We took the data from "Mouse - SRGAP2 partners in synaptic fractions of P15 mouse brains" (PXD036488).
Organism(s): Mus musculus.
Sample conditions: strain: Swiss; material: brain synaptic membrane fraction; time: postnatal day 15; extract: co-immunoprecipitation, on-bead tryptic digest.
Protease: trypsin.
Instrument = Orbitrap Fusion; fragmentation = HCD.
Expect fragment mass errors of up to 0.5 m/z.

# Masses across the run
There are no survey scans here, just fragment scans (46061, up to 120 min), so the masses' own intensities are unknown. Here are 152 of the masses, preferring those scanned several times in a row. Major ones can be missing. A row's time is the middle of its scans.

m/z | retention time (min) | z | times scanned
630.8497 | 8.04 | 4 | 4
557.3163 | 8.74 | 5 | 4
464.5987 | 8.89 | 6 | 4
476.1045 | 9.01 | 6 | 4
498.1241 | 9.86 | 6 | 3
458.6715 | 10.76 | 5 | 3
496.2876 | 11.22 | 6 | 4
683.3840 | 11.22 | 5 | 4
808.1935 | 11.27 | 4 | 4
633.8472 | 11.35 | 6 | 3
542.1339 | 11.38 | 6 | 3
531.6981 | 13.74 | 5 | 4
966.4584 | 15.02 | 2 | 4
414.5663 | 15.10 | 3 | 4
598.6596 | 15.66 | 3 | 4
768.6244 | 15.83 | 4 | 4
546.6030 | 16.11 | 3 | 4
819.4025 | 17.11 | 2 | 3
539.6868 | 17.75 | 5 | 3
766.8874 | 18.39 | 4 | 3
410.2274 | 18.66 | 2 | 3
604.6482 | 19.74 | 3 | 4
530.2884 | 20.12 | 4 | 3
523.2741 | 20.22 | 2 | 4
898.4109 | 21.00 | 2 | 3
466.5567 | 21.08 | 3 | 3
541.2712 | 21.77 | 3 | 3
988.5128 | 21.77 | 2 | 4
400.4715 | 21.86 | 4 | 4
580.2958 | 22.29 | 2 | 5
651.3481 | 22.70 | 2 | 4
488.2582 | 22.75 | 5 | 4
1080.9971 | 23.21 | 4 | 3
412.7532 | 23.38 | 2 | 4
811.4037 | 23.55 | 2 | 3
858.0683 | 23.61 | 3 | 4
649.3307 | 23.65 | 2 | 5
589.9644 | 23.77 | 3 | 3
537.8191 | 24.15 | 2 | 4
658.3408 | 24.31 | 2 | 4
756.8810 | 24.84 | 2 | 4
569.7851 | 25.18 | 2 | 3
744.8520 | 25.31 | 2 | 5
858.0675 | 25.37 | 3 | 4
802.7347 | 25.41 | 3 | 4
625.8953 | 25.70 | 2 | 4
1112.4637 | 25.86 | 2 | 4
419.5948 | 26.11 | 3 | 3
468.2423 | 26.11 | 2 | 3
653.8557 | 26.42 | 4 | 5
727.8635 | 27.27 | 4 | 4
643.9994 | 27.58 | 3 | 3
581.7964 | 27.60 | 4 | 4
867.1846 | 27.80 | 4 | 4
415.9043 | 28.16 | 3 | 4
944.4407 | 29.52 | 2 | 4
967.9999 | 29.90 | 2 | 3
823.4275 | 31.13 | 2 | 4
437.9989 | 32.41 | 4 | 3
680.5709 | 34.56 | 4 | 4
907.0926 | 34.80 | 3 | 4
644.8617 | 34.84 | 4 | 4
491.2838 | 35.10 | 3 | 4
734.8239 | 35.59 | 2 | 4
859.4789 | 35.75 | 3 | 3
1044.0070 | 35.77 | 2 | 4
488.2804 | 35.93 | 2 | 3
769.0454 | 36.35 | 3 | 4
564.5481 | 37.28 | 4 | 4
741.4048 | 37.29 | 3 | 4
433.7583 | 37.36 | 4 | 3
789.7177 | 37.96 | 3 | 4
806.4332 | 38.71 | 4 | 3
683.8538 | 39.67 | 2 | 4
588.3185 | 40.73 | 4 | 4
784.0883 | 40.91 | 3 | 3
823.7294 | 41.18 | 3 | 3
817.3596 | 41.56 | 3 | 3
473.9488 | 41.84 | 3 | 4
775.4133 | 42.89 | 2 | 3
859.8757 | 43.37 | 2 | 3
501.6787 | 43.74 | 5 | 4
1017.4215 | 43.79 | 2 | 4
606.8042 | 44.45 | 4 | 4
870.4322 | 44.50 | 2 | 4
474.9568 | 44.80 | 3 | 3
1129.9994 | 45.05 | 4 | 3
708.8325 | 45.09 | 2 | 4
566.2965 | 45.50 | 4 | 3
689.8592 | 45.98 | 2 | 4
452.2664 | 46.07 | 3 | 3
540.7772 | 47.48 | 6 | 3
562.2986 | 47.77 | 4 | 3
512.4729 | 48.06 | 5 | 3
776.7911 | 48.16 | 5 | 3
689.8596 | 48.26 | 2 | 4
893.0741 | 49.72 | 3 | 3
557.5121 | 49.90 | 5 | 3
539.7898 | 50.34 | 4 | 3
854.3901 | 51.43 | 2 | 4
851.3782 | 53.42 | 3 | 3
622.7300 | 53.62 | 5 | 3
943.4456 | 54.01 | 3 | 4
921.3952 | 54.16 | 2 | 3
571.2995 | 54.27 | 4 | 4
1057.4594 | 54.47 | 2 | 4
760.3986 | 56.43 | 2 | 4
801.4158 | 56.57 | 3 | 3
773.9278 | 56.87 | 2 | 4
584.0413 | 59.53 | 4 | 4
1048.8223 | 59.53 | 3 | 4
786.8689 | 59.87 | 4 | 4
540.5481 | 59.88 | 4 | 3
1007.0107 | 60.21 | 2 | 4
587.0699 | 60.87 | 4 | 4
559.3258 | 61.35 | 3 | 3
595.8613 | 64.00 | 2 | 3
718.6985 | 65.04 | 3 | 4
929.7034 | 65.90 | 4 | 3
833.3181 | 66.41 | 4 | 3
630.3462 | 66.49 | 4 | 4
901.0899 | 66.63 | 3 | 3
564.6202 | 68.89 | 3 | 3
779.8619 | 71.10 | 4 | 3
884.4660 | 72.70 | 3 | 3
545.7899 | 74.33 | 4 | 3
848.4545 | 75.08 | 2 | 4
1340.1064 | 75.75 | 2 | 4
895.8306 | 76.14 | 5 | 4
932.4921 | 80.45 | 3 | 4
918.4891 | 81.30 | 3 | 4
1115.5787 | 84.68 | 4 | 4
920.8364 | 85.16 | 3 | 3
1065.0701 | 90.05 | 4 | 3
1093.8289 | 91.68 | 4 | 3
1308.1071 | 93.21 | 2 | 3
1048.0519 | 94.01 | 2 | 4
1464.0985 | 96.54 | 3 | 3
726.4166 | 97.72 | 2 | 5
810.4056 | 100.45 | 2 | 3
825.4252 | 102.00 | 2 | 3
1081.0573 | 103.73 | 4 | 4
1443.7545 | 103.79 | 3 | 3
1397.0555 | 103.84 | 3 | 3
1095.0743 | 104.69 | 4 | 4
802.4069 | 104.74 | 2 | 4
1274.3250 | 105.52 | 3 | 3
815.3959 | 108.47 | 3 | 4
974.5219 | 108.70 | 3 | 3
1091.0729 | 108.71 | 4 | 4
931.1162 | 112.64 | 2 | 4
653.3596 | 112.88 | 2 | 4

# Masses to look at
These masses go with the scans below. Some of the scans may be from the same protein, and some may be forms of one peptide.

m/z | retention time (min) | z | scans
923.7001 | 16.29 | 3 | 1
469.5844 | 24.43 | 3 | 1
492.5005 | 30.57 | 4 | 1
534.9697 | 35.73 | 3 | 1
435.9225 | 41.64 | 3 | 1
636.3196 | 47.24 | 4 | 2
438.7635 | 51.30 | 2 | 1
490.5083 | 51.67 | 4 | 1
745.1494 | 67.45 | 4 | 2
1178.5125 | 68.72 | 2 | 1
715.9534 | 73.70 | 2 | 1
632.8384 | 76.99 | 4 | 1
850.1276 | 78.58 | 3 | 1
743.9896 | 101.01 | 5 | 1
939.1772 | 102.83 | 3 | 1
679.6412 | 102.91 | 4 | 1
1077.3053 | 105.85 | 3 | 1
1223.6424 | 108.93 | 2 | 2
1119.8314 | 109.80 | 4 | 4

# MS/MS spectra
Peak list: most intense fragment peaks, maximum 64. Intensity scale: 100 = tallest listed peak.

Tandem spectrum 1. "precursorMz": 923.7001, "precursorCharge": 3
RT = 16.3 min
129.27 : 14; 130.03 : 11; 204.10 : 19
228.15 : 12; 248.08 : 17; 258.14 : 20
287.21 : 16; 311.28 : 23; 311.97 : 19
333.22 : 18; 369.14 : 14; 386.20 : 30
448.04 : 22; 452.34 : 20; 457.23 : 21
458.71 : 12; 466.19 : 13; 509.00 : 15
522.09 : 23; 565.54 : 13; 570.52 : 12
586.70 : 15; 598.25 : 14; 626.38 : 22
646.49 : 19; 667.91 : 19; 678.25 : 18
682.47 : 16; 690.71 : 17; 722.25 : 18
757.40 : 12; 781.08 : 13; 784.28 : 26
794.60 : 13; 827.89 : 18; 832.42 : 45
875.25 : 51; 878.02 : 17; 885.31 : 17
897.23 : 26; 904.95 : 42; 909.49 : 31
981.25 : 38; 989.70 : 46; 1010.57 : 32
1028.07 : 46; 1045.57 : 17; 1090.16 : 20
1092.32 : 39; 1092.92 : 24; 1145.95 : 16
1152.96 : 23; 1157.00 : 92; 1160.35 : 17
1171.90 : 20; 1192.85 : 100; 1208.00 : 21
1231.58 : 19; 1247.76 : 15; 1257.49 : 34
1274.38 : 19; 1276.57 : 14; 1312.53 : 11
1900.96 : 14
Shortlist:
- GAQEAEENPDADREFDDESSEDGEK | probable
From: Nuclear speckle splicing regulatory protein 1 (Nsrp1, Q5NCR9)
What each peak is: 258.14 [y2-H2O] | 333.22 [y3] | 369.14 [b4-NH3] | 386.20 [b4] | 448.04 [y4] | 457.23 [b5] | 875.25 [y23-H2O+++ or b24+++] | 904.95 [y24+++] | 909.49 [b9-NH3] | 1028.07 [y18++] | 1092.32 [y19++] | 1157.00 [y20++] | 1192.85 [y21++] | 1247.76 [b23++] | 1257.49 [y11]

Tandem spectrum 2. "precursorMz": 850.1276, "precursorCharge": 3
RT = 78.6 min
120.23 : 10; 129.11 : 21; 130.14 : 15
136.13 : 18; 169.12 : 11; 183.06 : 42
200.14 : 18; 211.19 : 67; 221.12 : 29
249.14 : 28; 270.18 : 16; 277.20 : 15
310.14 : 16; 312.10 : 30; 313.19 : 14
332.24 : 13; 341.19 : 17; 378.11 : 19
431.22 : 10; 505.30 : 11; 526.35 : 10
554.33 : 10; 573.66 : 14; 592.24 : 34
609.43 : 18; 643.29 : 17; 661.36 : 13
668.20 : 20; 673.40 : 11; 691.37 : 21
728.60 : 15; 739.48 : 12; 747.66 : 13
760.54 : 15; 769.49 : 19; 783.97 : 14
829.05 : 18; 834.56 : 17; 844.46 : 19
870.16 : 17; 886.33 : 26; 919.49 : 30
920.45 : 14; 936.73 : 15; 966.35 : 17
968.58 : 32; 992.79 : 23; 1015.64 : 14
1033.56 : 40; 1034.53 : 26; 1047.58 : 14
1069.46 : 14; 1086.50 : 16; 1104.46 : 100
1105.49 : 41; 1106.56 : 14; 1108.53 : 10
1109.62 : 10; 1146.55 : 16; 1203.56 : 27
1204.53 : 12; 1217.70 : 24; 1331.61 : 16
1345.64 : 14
Shortlist:
- YLTPKSPVFIAQVGQDLVSQTEK | secure
From: G protein-coupled receptor kinase 5 (Grk5, Q8VEB1)
What each peak is: 129.11 [y1-H2O] | 136.13 [imm. Y] | 249.14 [a2] | 277.20 [b2] | 378.11 [b3] | 505.30 [y4] | 592.24 [y5] | 609.43 [b11++] | 691.37 [y6] | 886.33 [b8] | 919.49 [y8] | 920.45 [y8 isotope] | 1033.56 [b9] | 1034.53 [b9 isotope] | 1047.58 [y9] | 1104.46 [y10] | 1105.49 [y10 isotope] | 1146.55 [b10] | 1203.56 [y11] | 1204.53 [y11 isotope] | 1217.70 [b11] | 1331.61 [y12] | 1345.64 [b12]

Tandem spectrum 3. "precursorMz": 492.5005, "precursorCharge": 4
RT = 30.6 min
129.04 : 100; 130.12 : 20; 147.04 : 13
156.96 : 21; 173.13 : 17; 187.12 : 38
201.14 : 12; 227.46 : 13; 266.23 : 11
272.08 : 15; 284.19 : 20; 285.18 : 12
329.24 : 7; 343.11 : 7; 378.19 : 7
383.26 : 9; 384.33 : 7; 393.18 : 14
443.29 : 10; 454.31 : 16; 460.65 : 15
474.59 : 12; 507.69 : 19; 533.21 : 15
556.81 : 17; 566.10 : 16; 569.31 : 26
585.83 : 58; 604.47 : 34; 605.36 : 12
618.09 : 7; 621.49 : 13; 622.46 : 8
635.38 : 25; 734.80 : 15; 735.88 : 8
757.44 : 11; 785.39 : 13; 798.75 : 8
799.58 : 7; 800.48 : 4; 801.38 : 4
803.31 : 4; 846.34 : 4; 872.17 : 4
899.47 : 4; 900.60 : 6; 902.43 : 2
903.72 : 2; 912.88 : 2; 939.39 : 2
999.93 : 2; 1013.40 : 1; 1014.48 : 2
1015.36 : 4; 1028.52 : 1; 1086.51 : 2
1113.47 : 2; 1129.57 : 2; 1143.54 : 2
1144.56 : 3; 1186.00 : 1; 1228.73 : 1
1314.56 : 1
Shortlist:
- GVDVKDGLRDDVEDAVHK | secure
From: OTU domain-containing protein 3 (Otud3, B1AZ99)
What each peak is: 129.04 [a2 or y1-H2O] | 147.04 [y1] | 156.96 [b2] | 266.23 [y2-H2O] | 272.08 [b3] | 284.19 [y2] | 383.26 [y3] | 393.18 [b8++] | 454.31 [y4] | 533.21 [y14+++] | 566.10 [y15+++] | 569.31 [y5] | 585.83 [b11++] | 604.47 [y16+++] | 635.38 [b12++] | 734.80 [y13++] | 757.44 [b14++] | 798.75 [y14++]

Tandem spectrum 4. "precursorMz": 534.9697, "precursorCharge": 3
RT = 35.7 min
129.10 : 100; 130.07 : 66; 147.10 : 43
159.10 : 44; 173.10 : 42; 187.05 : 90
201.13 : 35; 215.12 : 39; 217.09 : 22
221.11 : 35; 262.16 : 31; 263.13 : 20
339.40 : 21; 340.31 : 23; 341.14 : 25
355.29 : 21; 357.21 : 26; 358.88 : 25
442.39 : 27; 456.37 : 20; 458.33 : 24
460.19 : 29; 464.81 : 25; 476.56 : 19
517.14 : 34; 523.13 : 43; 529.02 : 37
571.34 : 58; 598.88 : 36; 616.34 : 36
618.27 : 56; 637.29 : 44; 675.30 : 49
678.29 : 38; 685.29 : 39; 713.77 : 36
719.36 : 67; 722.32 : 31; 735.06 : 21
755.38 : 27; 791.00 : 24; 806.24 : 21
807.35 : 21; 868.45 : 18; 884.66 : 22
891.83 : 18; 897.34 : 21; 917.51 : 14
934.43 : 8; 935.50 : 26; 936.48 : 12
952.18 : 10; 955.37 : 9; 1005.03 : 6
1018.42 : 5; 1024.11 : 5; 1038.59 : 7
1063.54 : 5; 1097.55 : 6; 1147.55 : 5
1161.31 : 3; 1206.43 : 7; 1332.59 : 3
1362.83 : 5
Shortlist:
- TIKDIPSETGTSLIK | secure
From: Microtubule-actin cross-linking factor 1, isoforms 1/2/3/4 (Macf1, Q9QXZ0)
What each peak is: 129.10 [y1-H2O] | 147.10 [y1] | 187.05 [a2 or y3++] | 215.12 [b2] | 355.29 [y3-H2O] | 458.33 [b4] | 460.19 [y4] | 517.14 [y10++] | 529.02 [parent-H2O+++] | 571.34 [b5] | 618.27 [y6] | 719.36 [y7] | 755.38 [b7] | 935.50 [y9] | 936.48 [y9 isotope]

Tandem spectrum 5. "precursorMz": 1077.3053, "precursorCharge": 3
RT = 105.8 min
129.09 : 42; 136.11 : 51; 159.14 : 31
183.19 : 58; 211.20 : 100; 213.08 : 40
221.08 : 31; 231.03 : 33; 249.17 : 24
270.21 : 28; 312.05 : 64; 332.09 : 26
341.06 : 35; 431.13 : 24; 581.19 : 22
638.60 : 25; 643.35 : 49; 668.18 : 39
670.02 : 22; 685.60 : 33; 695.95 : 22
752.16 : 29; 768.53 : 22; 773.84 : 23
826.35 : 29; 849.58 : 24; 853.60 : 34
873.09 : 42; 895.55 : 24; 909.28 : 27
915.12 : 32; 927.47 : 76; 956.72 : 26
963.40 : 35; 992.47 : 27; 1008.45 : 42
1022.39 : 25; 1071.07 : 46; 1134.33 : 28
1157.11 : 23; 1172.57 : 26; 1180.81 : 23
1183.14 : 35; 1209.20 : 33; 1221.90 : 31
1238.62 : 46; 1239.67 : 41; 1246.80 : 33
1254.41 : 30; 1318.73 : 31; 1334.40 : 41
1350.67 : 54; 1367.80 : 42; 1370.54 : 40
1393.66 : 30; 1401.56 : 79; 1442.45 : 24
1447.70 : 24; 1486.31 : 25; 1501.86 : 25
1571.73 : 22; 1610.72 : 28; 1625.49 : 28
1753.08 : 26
Shortlist: unassigned

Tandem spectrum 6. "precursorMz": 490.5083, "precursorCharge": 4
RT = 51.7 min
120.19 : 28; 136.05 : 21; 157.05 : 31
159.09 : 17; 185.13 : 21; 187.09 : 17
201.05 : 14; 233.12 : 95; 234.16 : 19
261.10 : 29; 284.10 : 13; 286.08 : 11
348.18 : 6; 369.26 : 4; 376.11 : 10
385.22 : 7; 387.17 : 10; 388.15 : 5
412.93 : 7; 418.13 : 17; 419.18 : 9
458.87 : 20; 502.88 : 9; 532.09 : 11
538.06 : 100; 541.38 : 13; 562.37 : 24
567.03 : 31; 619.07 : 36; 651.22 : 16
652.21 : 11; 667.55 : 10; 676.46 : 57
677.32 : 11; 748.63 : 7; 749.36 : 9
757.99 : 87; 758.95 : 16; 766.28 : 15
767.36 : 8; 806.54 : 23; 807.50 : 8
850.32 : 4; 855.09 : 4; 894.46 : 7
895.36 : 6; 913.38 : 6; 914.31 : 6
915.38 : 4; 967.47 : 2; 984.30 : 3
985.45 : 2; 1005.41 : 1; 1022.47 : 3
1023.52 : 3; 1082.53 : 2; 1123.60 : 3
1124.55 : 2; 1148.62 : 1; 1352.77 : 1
Shortlist:
- FLSPYDLTQKGRYWGK | secure
From: Large ribosomal subunit protein uL16m (Mrpl16, Q99N93)
What each peak is: 120.19 [imm. F] | 136.05 [imm. Y] | 159.09 [imm. W] | 187.09 [y2-NH3] | 233.12 [a2] | 261.10 [b2] | 348.18 [b3] | 412.93 [y10+++] | 538.06 [y13+++] | 562.37 [y9++] | 567.03 [y14+++] | 619.07 [y10++] | 667.55 [y11-H2O++] | 676.46 [y11++] | 757.99 [y12++] | 766.28 [y6] | 767.36 [y6 isotope] | 806.54 [y13++] | 850.32 [y14++] | 894.46 [y7] | 1022.47 [y8] | 1023.52 [y8 isotope] | 1123.60 [y9] | 1124.55 [y9 isotope]

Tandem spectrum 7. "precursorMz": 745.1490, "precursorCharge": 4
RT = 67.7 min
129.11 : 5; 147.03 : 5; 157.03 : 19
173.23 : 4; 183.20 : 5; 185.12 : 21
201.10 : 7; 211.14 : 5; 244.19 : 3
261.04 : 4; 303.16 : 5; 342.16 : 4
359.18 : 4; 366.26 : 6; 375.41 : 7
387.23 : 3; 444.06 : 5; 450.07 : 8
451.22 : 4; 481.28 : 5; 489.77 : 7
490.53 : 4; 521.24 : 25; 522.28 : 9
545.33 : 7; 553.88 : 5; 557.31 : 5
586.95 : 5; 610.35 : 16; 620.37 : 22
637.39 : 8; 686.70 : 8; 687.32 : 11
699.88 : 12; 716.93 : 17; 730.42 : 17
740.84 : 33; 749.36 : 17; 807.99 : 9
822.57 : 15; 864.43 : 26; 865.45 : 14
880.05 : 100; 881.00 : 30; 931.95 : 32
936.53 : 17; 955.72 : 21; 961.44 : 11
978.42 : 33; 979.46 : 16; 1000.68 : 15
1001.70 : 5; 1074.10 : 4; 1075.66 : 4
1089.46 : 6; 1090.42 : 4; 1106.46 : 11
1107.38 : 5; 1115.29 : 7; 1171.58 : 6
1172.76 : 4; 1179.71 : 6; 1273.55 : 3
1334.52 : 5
Shortlist:
- LSSHLKTLSQGSY(ph)LYLKLTFDLIEK | uncertain
- LSSHLKTLSQGS(ph)YLYLKLTFDLIEK | outside chance
- LSSHLKTLSQGSYLY(ph)LKLTFDLIEK | outside chance
- LSSHLKTLS(ph)QGSYLYLKLTFDLIEK | outside chance
Same sequence; the site is what is uncertain.
From: Protein TANC2 (Tanc2, A2A690)
What each peak is under the best match: 147.03 [y1] | 201.10 [b2] | 489.77 [y8++] | 553.88 [y9++] | 610.35 [y10++] | 620.37 [b12++] | 740.84 [parent-H2O++++] | 749.36 [b7-H2O] | 880.05 [b15++] | 936.53 [b16++] | 955.72 [y24+++] | 961.44 [y8-NH3] | 978.42 [y8] | 979.46 [y8 isotope] | 1000.68 [b17++] | 1089.46 [y9-NH3] | 1090.42 [y9-NH3 isotope] | 1106.46 [y9]

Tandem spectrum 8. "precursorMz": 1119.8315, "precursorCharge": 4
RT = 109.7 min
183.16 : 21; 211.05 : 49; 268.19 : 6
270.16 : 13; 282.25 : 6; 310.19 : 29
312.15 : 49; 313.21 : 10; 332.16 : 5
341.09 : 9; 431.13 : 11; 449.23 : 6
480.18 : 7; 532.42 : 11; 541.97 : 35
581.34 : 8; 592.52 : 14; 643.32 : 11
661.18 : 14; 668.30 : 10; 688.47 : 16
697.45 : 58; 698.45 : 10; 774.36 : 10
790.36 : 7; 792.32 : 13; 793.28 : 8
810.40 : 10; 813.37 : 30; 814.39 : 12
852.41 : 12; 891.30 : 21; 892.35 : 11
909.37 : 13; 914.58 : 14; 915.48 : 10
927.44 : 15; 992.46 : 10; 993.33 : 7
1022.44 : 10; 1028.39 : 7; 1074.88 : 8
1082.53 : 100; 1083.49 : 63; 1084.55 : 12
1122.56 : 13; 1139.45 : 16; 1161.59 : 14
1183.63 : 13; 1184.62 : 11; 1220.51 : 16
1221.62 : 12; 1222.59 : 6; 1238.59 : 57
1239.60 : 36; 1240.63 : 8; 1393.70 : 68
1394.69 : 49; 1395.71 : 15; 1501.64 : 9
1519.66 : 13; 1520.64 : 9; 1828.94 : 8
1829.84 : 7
Shortlist: unknown

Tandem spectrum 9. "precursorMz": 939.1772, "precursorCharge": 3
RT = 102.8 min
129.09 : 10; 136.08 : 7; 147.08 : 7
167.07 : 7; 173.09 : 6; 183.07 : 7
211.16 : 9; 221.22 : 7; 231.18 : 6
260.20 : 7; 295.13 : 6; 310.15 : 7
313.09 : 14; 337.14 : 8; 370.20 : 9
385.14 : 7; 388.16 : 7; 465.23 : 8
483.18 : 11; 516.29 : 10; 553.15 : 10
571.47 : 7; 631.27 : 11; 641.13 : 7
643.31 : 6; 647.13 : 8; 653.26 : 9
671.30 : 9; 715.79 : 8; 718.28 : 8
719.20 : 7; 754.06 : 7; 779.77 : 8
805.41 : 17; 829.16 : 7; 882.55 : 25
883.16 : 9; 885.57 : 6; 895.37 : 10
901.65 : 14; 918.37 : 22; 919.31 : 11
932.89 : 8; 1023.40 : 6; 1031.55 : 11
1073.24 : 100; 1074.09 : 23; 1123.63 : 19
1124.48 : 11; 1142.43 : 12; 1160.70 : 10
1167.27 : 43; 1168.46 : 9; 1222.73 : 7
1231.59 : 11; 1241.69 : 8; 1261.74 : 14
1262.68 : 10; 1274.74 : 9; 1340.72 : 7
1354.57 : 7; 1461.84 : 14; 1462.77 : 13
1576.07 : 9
Shortlist:
- LGPSQSTPTGESVISITELISAMKQIK | secure
From: Mitochondrial proton/calcium exchanger protein (Letm1, Q9Z2I0)
What each peak is: 129.09 [y1-H2O] | 147.08 [y1] | 260.20 [y2] | 337.14 [b4-H2O] | 370.20 [y3-H2O] | 388.16 [y3] | 465.23 [b5-H2O] | 483.18 [b5] | 516.29 [y4] | 631.27 [y11++] | 643.31 [a7] | 653.26 [b7-H2O] | 671.30 [b7] | 715.79 [y20+++] | 718.28 [y6] | 805.41 [y7] | 882.55 [y25+++] | 901.65 [y26+++] | 918.37 [y8] | 919.31 [y8 isotope] | 1031.55 [y9] | 1073.24 [y20++] | 1123.63 [y21++] | 1142.43 [b12] | 1160.70 [y10] | 1167.27 [y22++] | 1231.59 [y23++] | 1241.69 [b13] | 1261.74 [y11] | 1262.68 [y11 isotope] | 1274.74 [y24++] | 1354.57 [b14] | 1461.84 [y13] | 1462.77 [y13 isotope]

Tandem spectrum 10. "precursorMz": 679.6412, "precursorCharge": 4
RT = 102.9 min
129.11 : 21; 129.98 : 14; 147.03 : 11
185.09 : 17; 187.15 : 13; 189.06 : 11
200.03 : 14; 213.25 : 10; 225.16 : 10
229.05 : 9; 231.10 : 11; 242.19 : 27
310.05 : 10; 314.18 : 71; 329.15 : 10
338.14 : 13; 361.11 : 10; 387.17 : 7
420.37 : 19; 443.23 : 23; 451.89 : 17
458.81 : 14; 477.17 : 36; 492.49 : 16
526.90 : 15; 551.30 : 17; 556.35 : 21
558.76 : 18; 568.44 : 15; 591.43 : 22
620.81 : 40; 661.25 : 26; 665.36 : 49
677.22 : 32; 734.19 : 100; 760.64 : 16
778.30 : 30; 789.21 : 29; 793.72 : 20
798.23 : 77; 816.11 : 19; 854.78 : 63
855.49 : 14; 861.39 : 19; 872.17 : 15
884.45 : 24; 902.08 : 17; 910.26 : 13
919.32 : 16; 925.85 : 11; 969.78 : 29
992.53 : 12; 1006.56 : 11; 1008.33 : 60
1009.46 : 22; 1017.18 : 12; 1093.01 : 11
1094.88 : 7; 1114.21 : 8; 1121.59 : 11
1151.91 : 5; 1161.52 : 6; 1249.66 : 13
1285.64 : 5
Shortlist:
- (ac)-ASHVDLLTELQLLEKVPTLERLR | secure
From: Protein phosphatase 1 regulatory inhibitor subunit 16B (Ppp1r16b, Q8VHQ3)
What each peak is: 310.05 [a3] | 338.14 [b3] | 492.49 [y8++] | 556.35 [y9++ or y4-NH3] | 620.81 [y10++] | 665.36 [b6] | 677.22 [y11++] | 734.19 [y12++] | 760.64 [y19+++] | 778.30 [b7] | 793.72 [y20+++ or b14-H2O++] | 798.23 [y13++] | 854.78 [y14++] | 861.39 [b8-H2O] | 884.45 [y7] | 919.32 [y15++] | 969.78 [y16++] | 1006.56 [b18-H2O++] | 1008.33 [b9] | 1009.46 [b9 isotope] | 1121.59 [b10] | 1249.66 [b11]

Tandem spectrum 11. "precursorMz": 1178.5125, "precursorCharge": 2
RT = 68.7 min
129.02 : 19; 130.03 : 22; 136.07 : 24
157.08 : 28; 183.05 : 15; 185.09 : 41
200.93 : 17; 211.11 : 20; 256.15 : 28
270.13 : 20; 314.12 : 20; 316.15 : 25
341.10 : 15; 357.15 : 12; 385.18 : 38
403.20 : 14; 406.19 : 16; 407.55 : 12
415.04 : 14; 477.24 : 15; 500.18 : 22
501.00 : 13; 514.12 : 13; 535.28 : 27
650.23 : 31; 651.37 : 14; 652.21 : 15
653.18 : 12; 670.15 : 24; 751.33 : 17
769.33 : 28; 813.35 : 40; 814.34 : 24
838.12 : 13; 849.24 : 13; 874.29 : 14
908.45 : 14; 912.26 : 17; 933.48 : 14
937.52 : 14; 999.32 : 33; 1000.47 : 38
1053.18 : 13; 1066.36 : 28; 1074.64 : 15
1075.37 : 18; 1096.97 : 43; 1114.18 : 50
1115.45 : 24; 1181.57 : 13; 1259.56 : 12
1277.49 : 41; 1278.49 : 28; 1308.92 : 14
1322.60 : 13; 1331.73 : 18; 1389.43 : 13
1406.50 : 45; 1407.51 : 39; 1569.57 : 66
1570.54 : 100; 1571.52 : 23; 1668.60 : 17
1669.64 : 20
Shortlist:
- ALAEDSTVYEYDSVYDEMQK | secure
From: Nuclear speckle splicing regulatory protein 1 (Nsrp1, Q5NCR9)
What each peak is: 129.02 [y1-H2O] | 130.03 [y1-NH3] | 136.07 [imm. Y] | 157.08 [a2] | 185.09 [b2] | 256.15 [b3] | 357.15 [a4] | 385.18 [b4] | 406.19 [y3] | 500.18 [b5] | 535.28 [y4] | 650.23 [y5] | 651.37 [y5 isotope] | 769.33 [b8-H2O] | 813.35 [y6] | 814.34 [y6 isotope] | 912.26 [y7] | 999.32 [y8] | 1259.56 [y10-H2O] | 1277.49 [y10] | 1278.49 [y10 isotope] | 1406.50 [y11] | 1407.51 [y11 isotope] | 1569.57 [y12] | 1668.60 [y13] | 1669.64 [y13 isotope]

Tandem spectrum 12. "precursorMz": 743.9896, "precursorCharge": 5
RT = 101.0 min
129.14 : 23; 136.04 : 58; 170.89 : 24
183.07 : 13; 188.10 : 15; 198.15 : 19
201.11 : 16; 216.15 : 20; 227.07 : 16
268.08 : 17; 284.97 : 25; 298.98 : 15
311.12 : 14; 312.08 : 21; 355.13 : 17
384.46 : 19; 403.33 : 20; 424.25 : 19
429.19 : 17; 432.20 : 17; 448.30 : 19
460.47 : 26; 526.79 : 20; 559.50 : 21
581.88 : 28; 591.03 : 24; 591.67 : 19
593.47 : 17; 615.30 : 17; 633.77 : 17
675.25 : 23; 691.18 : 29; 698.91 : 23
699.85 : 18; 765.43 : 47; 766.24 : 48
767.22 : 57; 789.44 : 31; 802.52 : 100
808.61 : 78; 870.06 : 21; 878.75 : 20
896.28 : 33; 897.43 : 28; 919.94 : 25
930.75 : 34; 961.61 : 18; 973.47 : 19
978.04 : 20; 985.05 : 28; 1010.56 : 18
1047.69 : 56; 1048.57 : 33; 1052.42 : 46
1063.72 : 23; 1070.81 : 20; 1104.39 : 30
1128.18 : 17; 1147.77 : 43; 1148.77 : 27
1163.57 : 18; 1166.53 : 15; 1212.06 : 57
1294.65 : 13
Shortlist:
- QYKPVVYSNTIQSLAAIVRAMDTLGVEYGDKER with an M+1 precursor | probable
From: Guanine nucleotide-binding protein G(o) subunit alpha (Gnao1, P18872)
What each peak is: 136.04 [imm. Y] | 432.20 [y3] | 526.79 [y9++] | 591.03 [b10++] | 633.77 [y11++] | 675.25 [y18+++] | 698.91 [y19+++] | 765.43 [y21+++] | 767.22 [y6] | 896.28 [y7] | 919.94 [y16++] | 1047.69 [y19++] | 1052.42 [y9] | 1104.39 [y20++] | 1147.77 [y21++] | 1163.57 [b10-NH3] | 1212.06 [y22++]

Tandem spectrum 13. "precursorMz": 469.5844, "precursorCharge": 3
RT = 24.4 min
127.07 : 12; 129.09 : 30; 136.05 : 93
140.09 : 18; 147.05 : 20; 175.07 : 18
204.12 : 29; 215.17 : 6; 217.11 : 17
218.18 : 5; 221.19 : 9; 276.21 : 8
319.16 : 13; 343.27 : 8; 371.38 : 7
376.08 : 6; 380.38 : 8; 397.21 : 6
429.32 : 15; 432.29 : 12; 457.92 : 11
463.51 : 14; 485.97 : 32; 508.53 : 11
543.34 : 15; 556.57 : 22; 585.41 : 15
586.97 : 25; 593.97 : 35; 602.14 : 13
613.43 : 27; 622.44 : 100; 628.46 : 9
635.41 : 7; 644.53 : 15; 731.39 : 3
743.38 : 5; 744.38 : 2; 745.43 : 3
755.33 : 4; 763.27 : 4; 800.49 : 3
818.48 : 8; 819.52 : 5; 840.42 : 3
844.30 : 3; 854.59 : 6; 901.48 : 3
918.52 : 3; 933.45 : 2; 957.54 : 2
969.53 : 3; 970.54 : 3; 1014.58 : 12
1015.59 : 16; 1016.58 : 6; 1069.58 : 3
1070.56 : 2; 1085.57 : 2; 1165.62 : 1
Shortlist:
- YGTDLSRGLTPAR | secure
From: Sodium/potassium-transporting ATPase subunit alpha-1 (Atp1a1, Q8VDN2)
What each peak is: 136.05 [imm. Y] | 175.07 [y1] | 221.19 [b2] | 319.16 [b6++] | 343.27 [y3] | 397.21 [b7++] | 429.32 [y8++] | 485.97 [y9++] | 543.34 [y10++] | 593.97 [y11++] | 613.43 [y12-H2O++] | 622.44 [y12++] | 840.42 [y8-NH3] | 970.54 [y9] | 1085.57 [y10]

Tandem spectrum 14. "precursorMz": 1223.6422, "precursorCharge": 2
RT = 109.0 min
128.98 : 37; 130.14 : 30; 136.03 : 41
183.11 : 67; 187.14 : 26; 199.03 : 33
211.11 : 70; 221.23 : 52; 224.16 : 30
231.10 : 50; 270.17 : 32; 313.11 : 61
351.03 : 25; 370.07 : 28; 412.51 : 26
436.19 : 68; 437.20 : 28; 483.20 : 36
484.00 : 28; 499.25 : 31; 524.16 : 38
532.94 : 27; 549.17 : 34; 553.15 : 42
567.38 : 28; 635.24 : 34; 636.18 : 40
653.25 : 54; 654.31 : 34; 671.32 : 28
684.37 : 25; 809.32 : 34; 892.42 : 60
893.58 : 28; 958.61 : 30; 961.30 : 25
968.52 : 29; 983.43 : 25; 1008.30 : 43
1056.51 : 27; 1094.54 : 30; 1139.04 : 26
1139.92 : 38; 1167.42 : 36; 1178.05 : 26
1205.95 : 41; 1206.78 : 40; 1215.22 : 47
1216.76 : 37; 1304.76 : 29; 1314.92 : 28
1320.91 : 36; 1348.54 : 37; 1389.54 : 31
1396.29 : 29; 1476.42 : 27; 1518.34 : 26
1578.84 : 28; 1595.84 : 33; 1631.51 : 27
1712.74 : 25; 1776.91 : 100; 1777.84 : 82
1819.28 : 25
Relative to scan 9, the neutral mass is about 369.24 Da lighter. Shared peaks include scan 9's b5 and b7. Moved by the same mass: that scan's y7 to 436.19 (y4 here), y8 to 549.17 (y5 here), y11 to 892.42 (y8 here).
Shortlist:
- LGPSQSTPTGESVISITELISAMK | probable
From: Mitochondrial proton/calcium exchanger protein (Letm1, Q9Z2I0)
What each peak is: 128.98 [y1-H2O] | 436.19 [y4] | 483.20 [b5] | 549.17 [y5] | 553.15 [b6-NH3] | 653.25 [b7-H2O or y12++] | 671.32 [b7] | 892.42 [y8] | 893.58 [y8 isotope] | 1139.04 [y22++] | 1167.42 [y23++] | 1304.76 [y12]

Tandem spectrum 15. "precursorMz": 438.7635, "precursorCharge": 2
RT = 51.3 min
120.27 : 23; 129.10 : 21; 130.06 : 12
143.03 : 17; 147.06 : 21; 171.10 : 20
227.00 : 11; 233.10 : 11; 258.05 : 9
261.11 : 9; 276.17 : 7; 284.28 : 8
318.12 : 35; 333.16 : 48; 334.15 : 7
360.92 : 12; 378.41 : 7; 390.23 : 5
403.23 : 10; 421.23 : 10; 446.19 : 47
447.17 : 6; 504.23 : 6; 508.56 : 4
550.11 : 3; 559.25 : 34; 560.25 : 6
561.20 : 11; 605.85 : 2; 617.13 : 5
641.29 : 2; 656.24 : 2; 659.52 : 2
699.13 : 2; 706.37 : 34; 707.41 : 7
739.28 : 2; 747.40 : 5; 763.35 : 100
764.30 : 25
Shortlist:
- LGFLLGEK | secure
From: Protein TANC2 (Tanc2, A2A690)
What each peak is: 129.10 [y1-H2O] | 143.03 [a2] | 147.06 [y1] | 171.10 [b2] | 258.05 [y2-H2O] | 276.17 [y2] | 318.12 [b3] | 333.16 [y3] | 403.23 [a4] | 446.19 [y4] | 447.17 [y4 isotope] | 559.25 [y5] | 560.25 [y5 isotope] | 706.37 [y6] | 707.41 [y6 isotope] | 763.35 [y7] | 764.30 [y7 isotope]

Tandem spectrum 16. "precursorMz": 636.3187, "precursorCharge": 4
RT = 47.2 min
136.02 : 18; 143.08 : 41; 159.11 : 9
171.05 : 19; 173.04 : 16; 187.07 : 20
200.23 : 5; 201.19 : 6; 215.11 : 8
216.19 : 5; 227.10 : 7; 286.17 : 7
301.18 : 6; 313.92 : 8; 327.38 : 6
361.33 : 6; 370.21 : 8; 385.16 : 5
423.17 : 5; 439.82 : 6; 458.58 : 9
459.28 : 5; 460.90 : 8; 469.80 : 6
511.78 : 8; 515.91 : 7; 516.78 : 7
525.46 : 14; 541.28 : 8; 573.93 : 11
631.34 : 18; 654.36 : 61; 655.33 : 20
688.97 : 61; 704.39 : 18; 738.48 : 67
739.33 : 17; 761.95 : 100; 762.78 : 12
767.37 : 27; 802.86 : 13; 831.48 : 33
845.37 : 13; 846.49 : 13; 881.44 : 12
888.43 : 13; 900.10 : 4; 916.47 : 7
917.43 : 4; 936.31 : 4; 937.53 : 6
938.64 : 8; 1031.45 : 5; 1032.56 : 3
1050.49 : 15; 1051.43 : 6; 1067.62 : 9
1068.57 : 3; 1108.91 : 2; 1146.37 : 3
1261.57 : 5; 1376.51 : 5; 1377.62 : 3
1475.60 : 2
Shortlist:
- LIRAAEINGEVDDDDAGGEWRLK | secure
From: Unconventional myosin-XVIIIa (Myo18a, Q9JMH9)
What each peak is: 159.11 [imm. W] | 227.10 [b2] | 423.17 [y7++] | 458.58 [y8++] | 469.80 [b9++] | 525.46 [b10-H2O++ or b5] | 573.93 [y10++] | 631.34 [y11++] | 654.36 [b6] | 655.33 [b6 isotope] | 688.97 [y12++] | 738.48 [y13++] | 761.95 [b21+++] | 767.37 [b7] | 802.86 [y14++] | 831.48 [y15++] | 845.37 [y7] | 881.44 [b8] | 888.43 [y16++] | 916.47 [y8] | 917.43 [y8 isotope] | 1031.45 [y9] | 1032.56 [y9 isotope] | 1050.49 [b10-NH3] | 1051.43 [b10-NH3 isotope] | 1067.62 [b10] | 1068.57 [b10 isotope] | 1146.37 [y10] | 1261.57 [y11] | 1376.51 [y12] | 1377.62 [y12 isotope] | 1475.60 [y13]

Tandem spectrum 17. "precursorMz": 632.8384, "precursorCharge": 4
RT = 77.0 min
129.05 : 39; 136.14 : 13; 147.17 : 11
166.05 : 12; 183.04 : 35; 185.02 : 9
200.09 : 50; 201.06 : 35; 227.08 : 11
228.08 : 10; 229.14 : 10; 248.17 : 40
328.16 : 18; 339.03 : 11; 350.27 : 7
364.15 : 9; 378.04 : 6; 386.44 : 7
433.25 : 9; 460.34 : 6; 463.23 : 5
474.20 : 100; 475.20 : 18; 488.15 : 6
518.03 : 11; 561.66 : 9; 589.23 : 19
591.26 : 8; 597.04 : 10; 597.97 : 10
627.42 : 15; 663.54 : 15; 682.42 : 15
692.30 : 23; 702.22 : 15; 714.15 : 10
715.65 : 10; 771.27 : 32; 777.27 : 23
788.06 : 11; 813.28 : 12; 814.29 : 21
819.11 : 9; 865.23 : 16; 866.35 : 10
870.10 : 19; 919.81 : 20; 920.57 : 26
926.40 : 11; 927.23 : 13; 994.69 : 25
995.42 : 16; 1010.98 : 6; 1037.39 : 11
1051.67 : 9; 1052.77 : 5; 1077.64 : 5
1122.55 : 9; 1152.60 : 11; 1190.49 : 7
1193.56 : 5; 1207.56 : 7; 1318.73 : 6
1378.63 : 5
Shortlist:
- AQQVIHIIDFGLAKEYIDPETK | secure
From: Casein kinase I isoform gamma-3 (Csnk1g3, Q8C4X2)
What each peak is: 129.05 [y1-H2O] | 136.14 [imm. Y] | 147.17 [y1] | 183.04 [b2-NH3] | 200.09 [b2] | 248.17 [y2] | 328.16 [b3] | 433.25 [y7++] | 474.20 [y4] | 475.20 [y4 isotope] | 589.23 [y5] | 682.42 [y12++] | 702.22 [y6] | 777.27 [y20+++] | 813.28 [y14++] | 870.10 [y15++] | 926.40 [y16++] | 995.42 [y17++] | 1051.67 [y18++] | 1122.55 [y9] | 1193.56 [y10] | 1318.73 [b12-NH3]

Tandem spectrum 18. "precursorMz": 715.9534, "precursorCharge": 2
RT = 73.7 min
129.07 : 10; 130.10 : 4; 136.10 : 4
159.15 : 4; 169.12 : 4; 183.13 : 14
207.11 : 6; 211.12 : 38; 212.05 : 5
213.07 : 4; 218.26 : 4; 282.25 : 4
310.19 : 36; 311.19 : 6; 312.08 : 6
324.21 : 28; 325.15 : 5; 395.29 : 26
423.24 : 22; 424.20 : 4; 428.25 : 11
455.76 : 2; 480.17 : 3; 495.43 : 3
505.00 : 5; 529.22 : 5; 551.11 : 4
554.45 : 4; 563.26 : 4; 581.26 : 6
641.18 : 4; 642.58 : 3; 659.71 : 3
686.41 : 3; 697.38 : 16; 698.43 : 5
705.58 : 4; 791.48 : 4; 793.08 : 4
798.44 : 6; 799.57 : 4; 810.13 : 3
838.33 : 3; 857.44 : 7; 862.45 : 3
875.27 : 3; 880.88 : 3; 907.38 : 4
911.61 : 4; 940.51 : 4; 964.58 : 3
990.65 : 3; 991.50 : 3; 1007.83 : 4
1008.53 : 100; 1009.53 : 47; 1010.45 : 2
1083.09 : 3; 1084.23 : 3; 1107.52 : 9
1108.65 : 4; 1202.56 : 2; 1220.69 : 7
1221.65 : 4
Shortlist:
- IPLVPLTPATPIAK | secure
From: Immunoglobulin G-binding protein G (spg, P06654, Streptococcus sp.), a common contaminant
What each peak is: 129.07 [y1-H2O] | 183.13 [a2] | 211.12 [b2] | 324.21 [b3] | 395.29 [a4] | 423.24 [b4] | 424.20 [b4 isotope] | 428.25 [y4] | 529.22 [y5] | 554.45 [y11++] | 697.38 [y7] | 698.43 [y7 isotope] | 798.44 [y8] | 799.57 [y8 isotope] | 911.61 [y9] | 990.65 [y10-H2O] | 1008.53 [y10] | 1009.53 [y10 isotope] | 1107.52 [y11] | 1108.65 [y11 isotope] | 1202.56 [y12-H2O] | 1220.69 [y12] | 1221.65 [y12 isotope]

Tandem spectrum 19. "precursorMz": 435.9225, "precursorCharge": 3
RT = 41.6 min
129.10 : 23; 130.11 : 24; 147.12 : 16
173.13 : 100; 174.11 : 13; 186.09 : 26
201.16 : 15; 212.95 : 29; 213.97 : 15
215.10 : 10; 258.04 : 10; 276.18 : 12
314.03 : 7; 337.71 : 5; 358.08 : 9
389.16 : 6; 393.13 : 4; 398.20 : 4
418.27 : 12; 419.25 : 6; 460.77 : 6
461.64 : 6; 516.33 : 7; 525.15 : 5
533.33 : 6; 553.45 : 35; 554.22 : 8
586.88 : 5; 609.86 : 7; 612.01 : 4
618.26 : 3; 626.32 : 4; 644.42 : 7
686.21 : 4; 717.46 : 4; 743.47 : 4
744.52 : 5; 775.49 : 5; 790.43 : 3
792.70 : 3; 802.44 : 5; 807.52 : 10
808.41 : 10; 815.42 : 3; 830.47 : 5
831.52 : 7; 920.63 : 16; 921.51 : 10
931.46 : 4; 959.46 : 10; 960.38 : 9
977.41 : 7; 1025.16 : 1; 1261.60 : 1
Shortlist:
- SLGQIYRVLEK | secure
From: Vesicular glutamate transporter 2 (Slc17a6, Q8BLE7)
What each peak is: 129.10 [y1-H2O] | 130.11 [y1-NH3] | 147.12 [y1] | 173.13 [a2] | 201.16 [b2] | 258.04 [b3 or y2-H2O] | 276.18 [y2] | 389.16 [y3] | 460.77 [y7++] | 553.45 [y9++] | 609.86 [y10++] | 644.42 [y5] | 807.52 [y6] | 920.63 [y7] | 921.51 [y7 isotope]

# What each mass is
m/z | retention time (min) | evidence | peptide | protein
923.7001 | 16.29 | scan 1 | GAQEAEENPDADREFDDESSEDGEK | Nsrp1
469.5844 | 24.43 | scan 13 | YGTDLSRGLTPAR | Atp1a1
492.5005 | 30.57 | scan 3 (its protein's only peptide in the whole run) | GVDVKDGLRDDVEDAVHK | Otud3 (rests on one peptide)
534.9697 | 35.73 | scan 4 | TIKDIPSETGTSLIK | Macf1
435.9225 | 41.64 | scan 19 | SLGQIYRVLEK | Slc17a6
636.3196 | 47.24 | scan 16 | LIRAAEINGEVDDDDAGGEWRLK | Myo18a
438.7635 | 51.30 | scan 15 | LGFLLGEK | Tanc2
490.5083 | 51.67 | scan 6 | FLSPYDLTQKGRYWGK | Mrpl16
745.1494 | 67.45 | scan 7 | LSSHLKTLSQGSY(ph)LYLKLTFDLIEK (site uncertain) | Tanc2
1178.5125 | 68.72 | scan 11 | ALAEDSTVYEYDSVYDEMQK | Nsrp1
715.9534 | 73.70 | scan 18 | IPLVPLTPATPIAK | spg of Streptococcus sp., a contaminant
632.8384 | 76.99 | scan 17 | AQQVIHIIDFGLAKEYIDPETK | Csnk1g3
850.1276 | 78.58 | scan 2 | YLTPKSPVFIAQVGQDLVSQTEK | Grk5
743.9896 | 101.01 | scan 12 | QYKPVVYSNTIQSLAAIVRAMDTLGVEYGDKER with an M+1 precursor | Gnao1
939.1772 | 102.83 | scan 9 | LGPSQSTPTGESVISITELISAMKQIK | Letm1
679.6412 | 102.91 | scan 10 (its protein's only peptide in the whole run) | (ac)-ASHVDLLTELQLLEKVPTLERLR | Ppp1r16b (rests on one peptide)
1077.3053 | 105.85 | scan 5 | not assigned | -
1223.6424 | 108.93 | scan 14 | LGPSQSTPTGESVISITELISAMK | Letm1
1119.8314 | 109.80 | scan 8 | not assigned | -

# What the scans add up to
- Scans 1 and 11: 2 peptides of Nuclear speckle splicing regulatory protein 1 (Nsrp1, Q5NCR9). These scans cover residues 64-83 and 236-260 of its 542 residues.
- Scans 7 and 15: 2 peptides of Protein TANC2 (Tanc2, A2A690). These scans cover residues 94-101 and 642-666 of its 1994 residues.
- Scans 9 and 14: 2 peptides of Mitochondrial proton/calcium exchanger protein (Letm1, Q9Z2I0). These scans cover residues 634-660 of its 738 residues.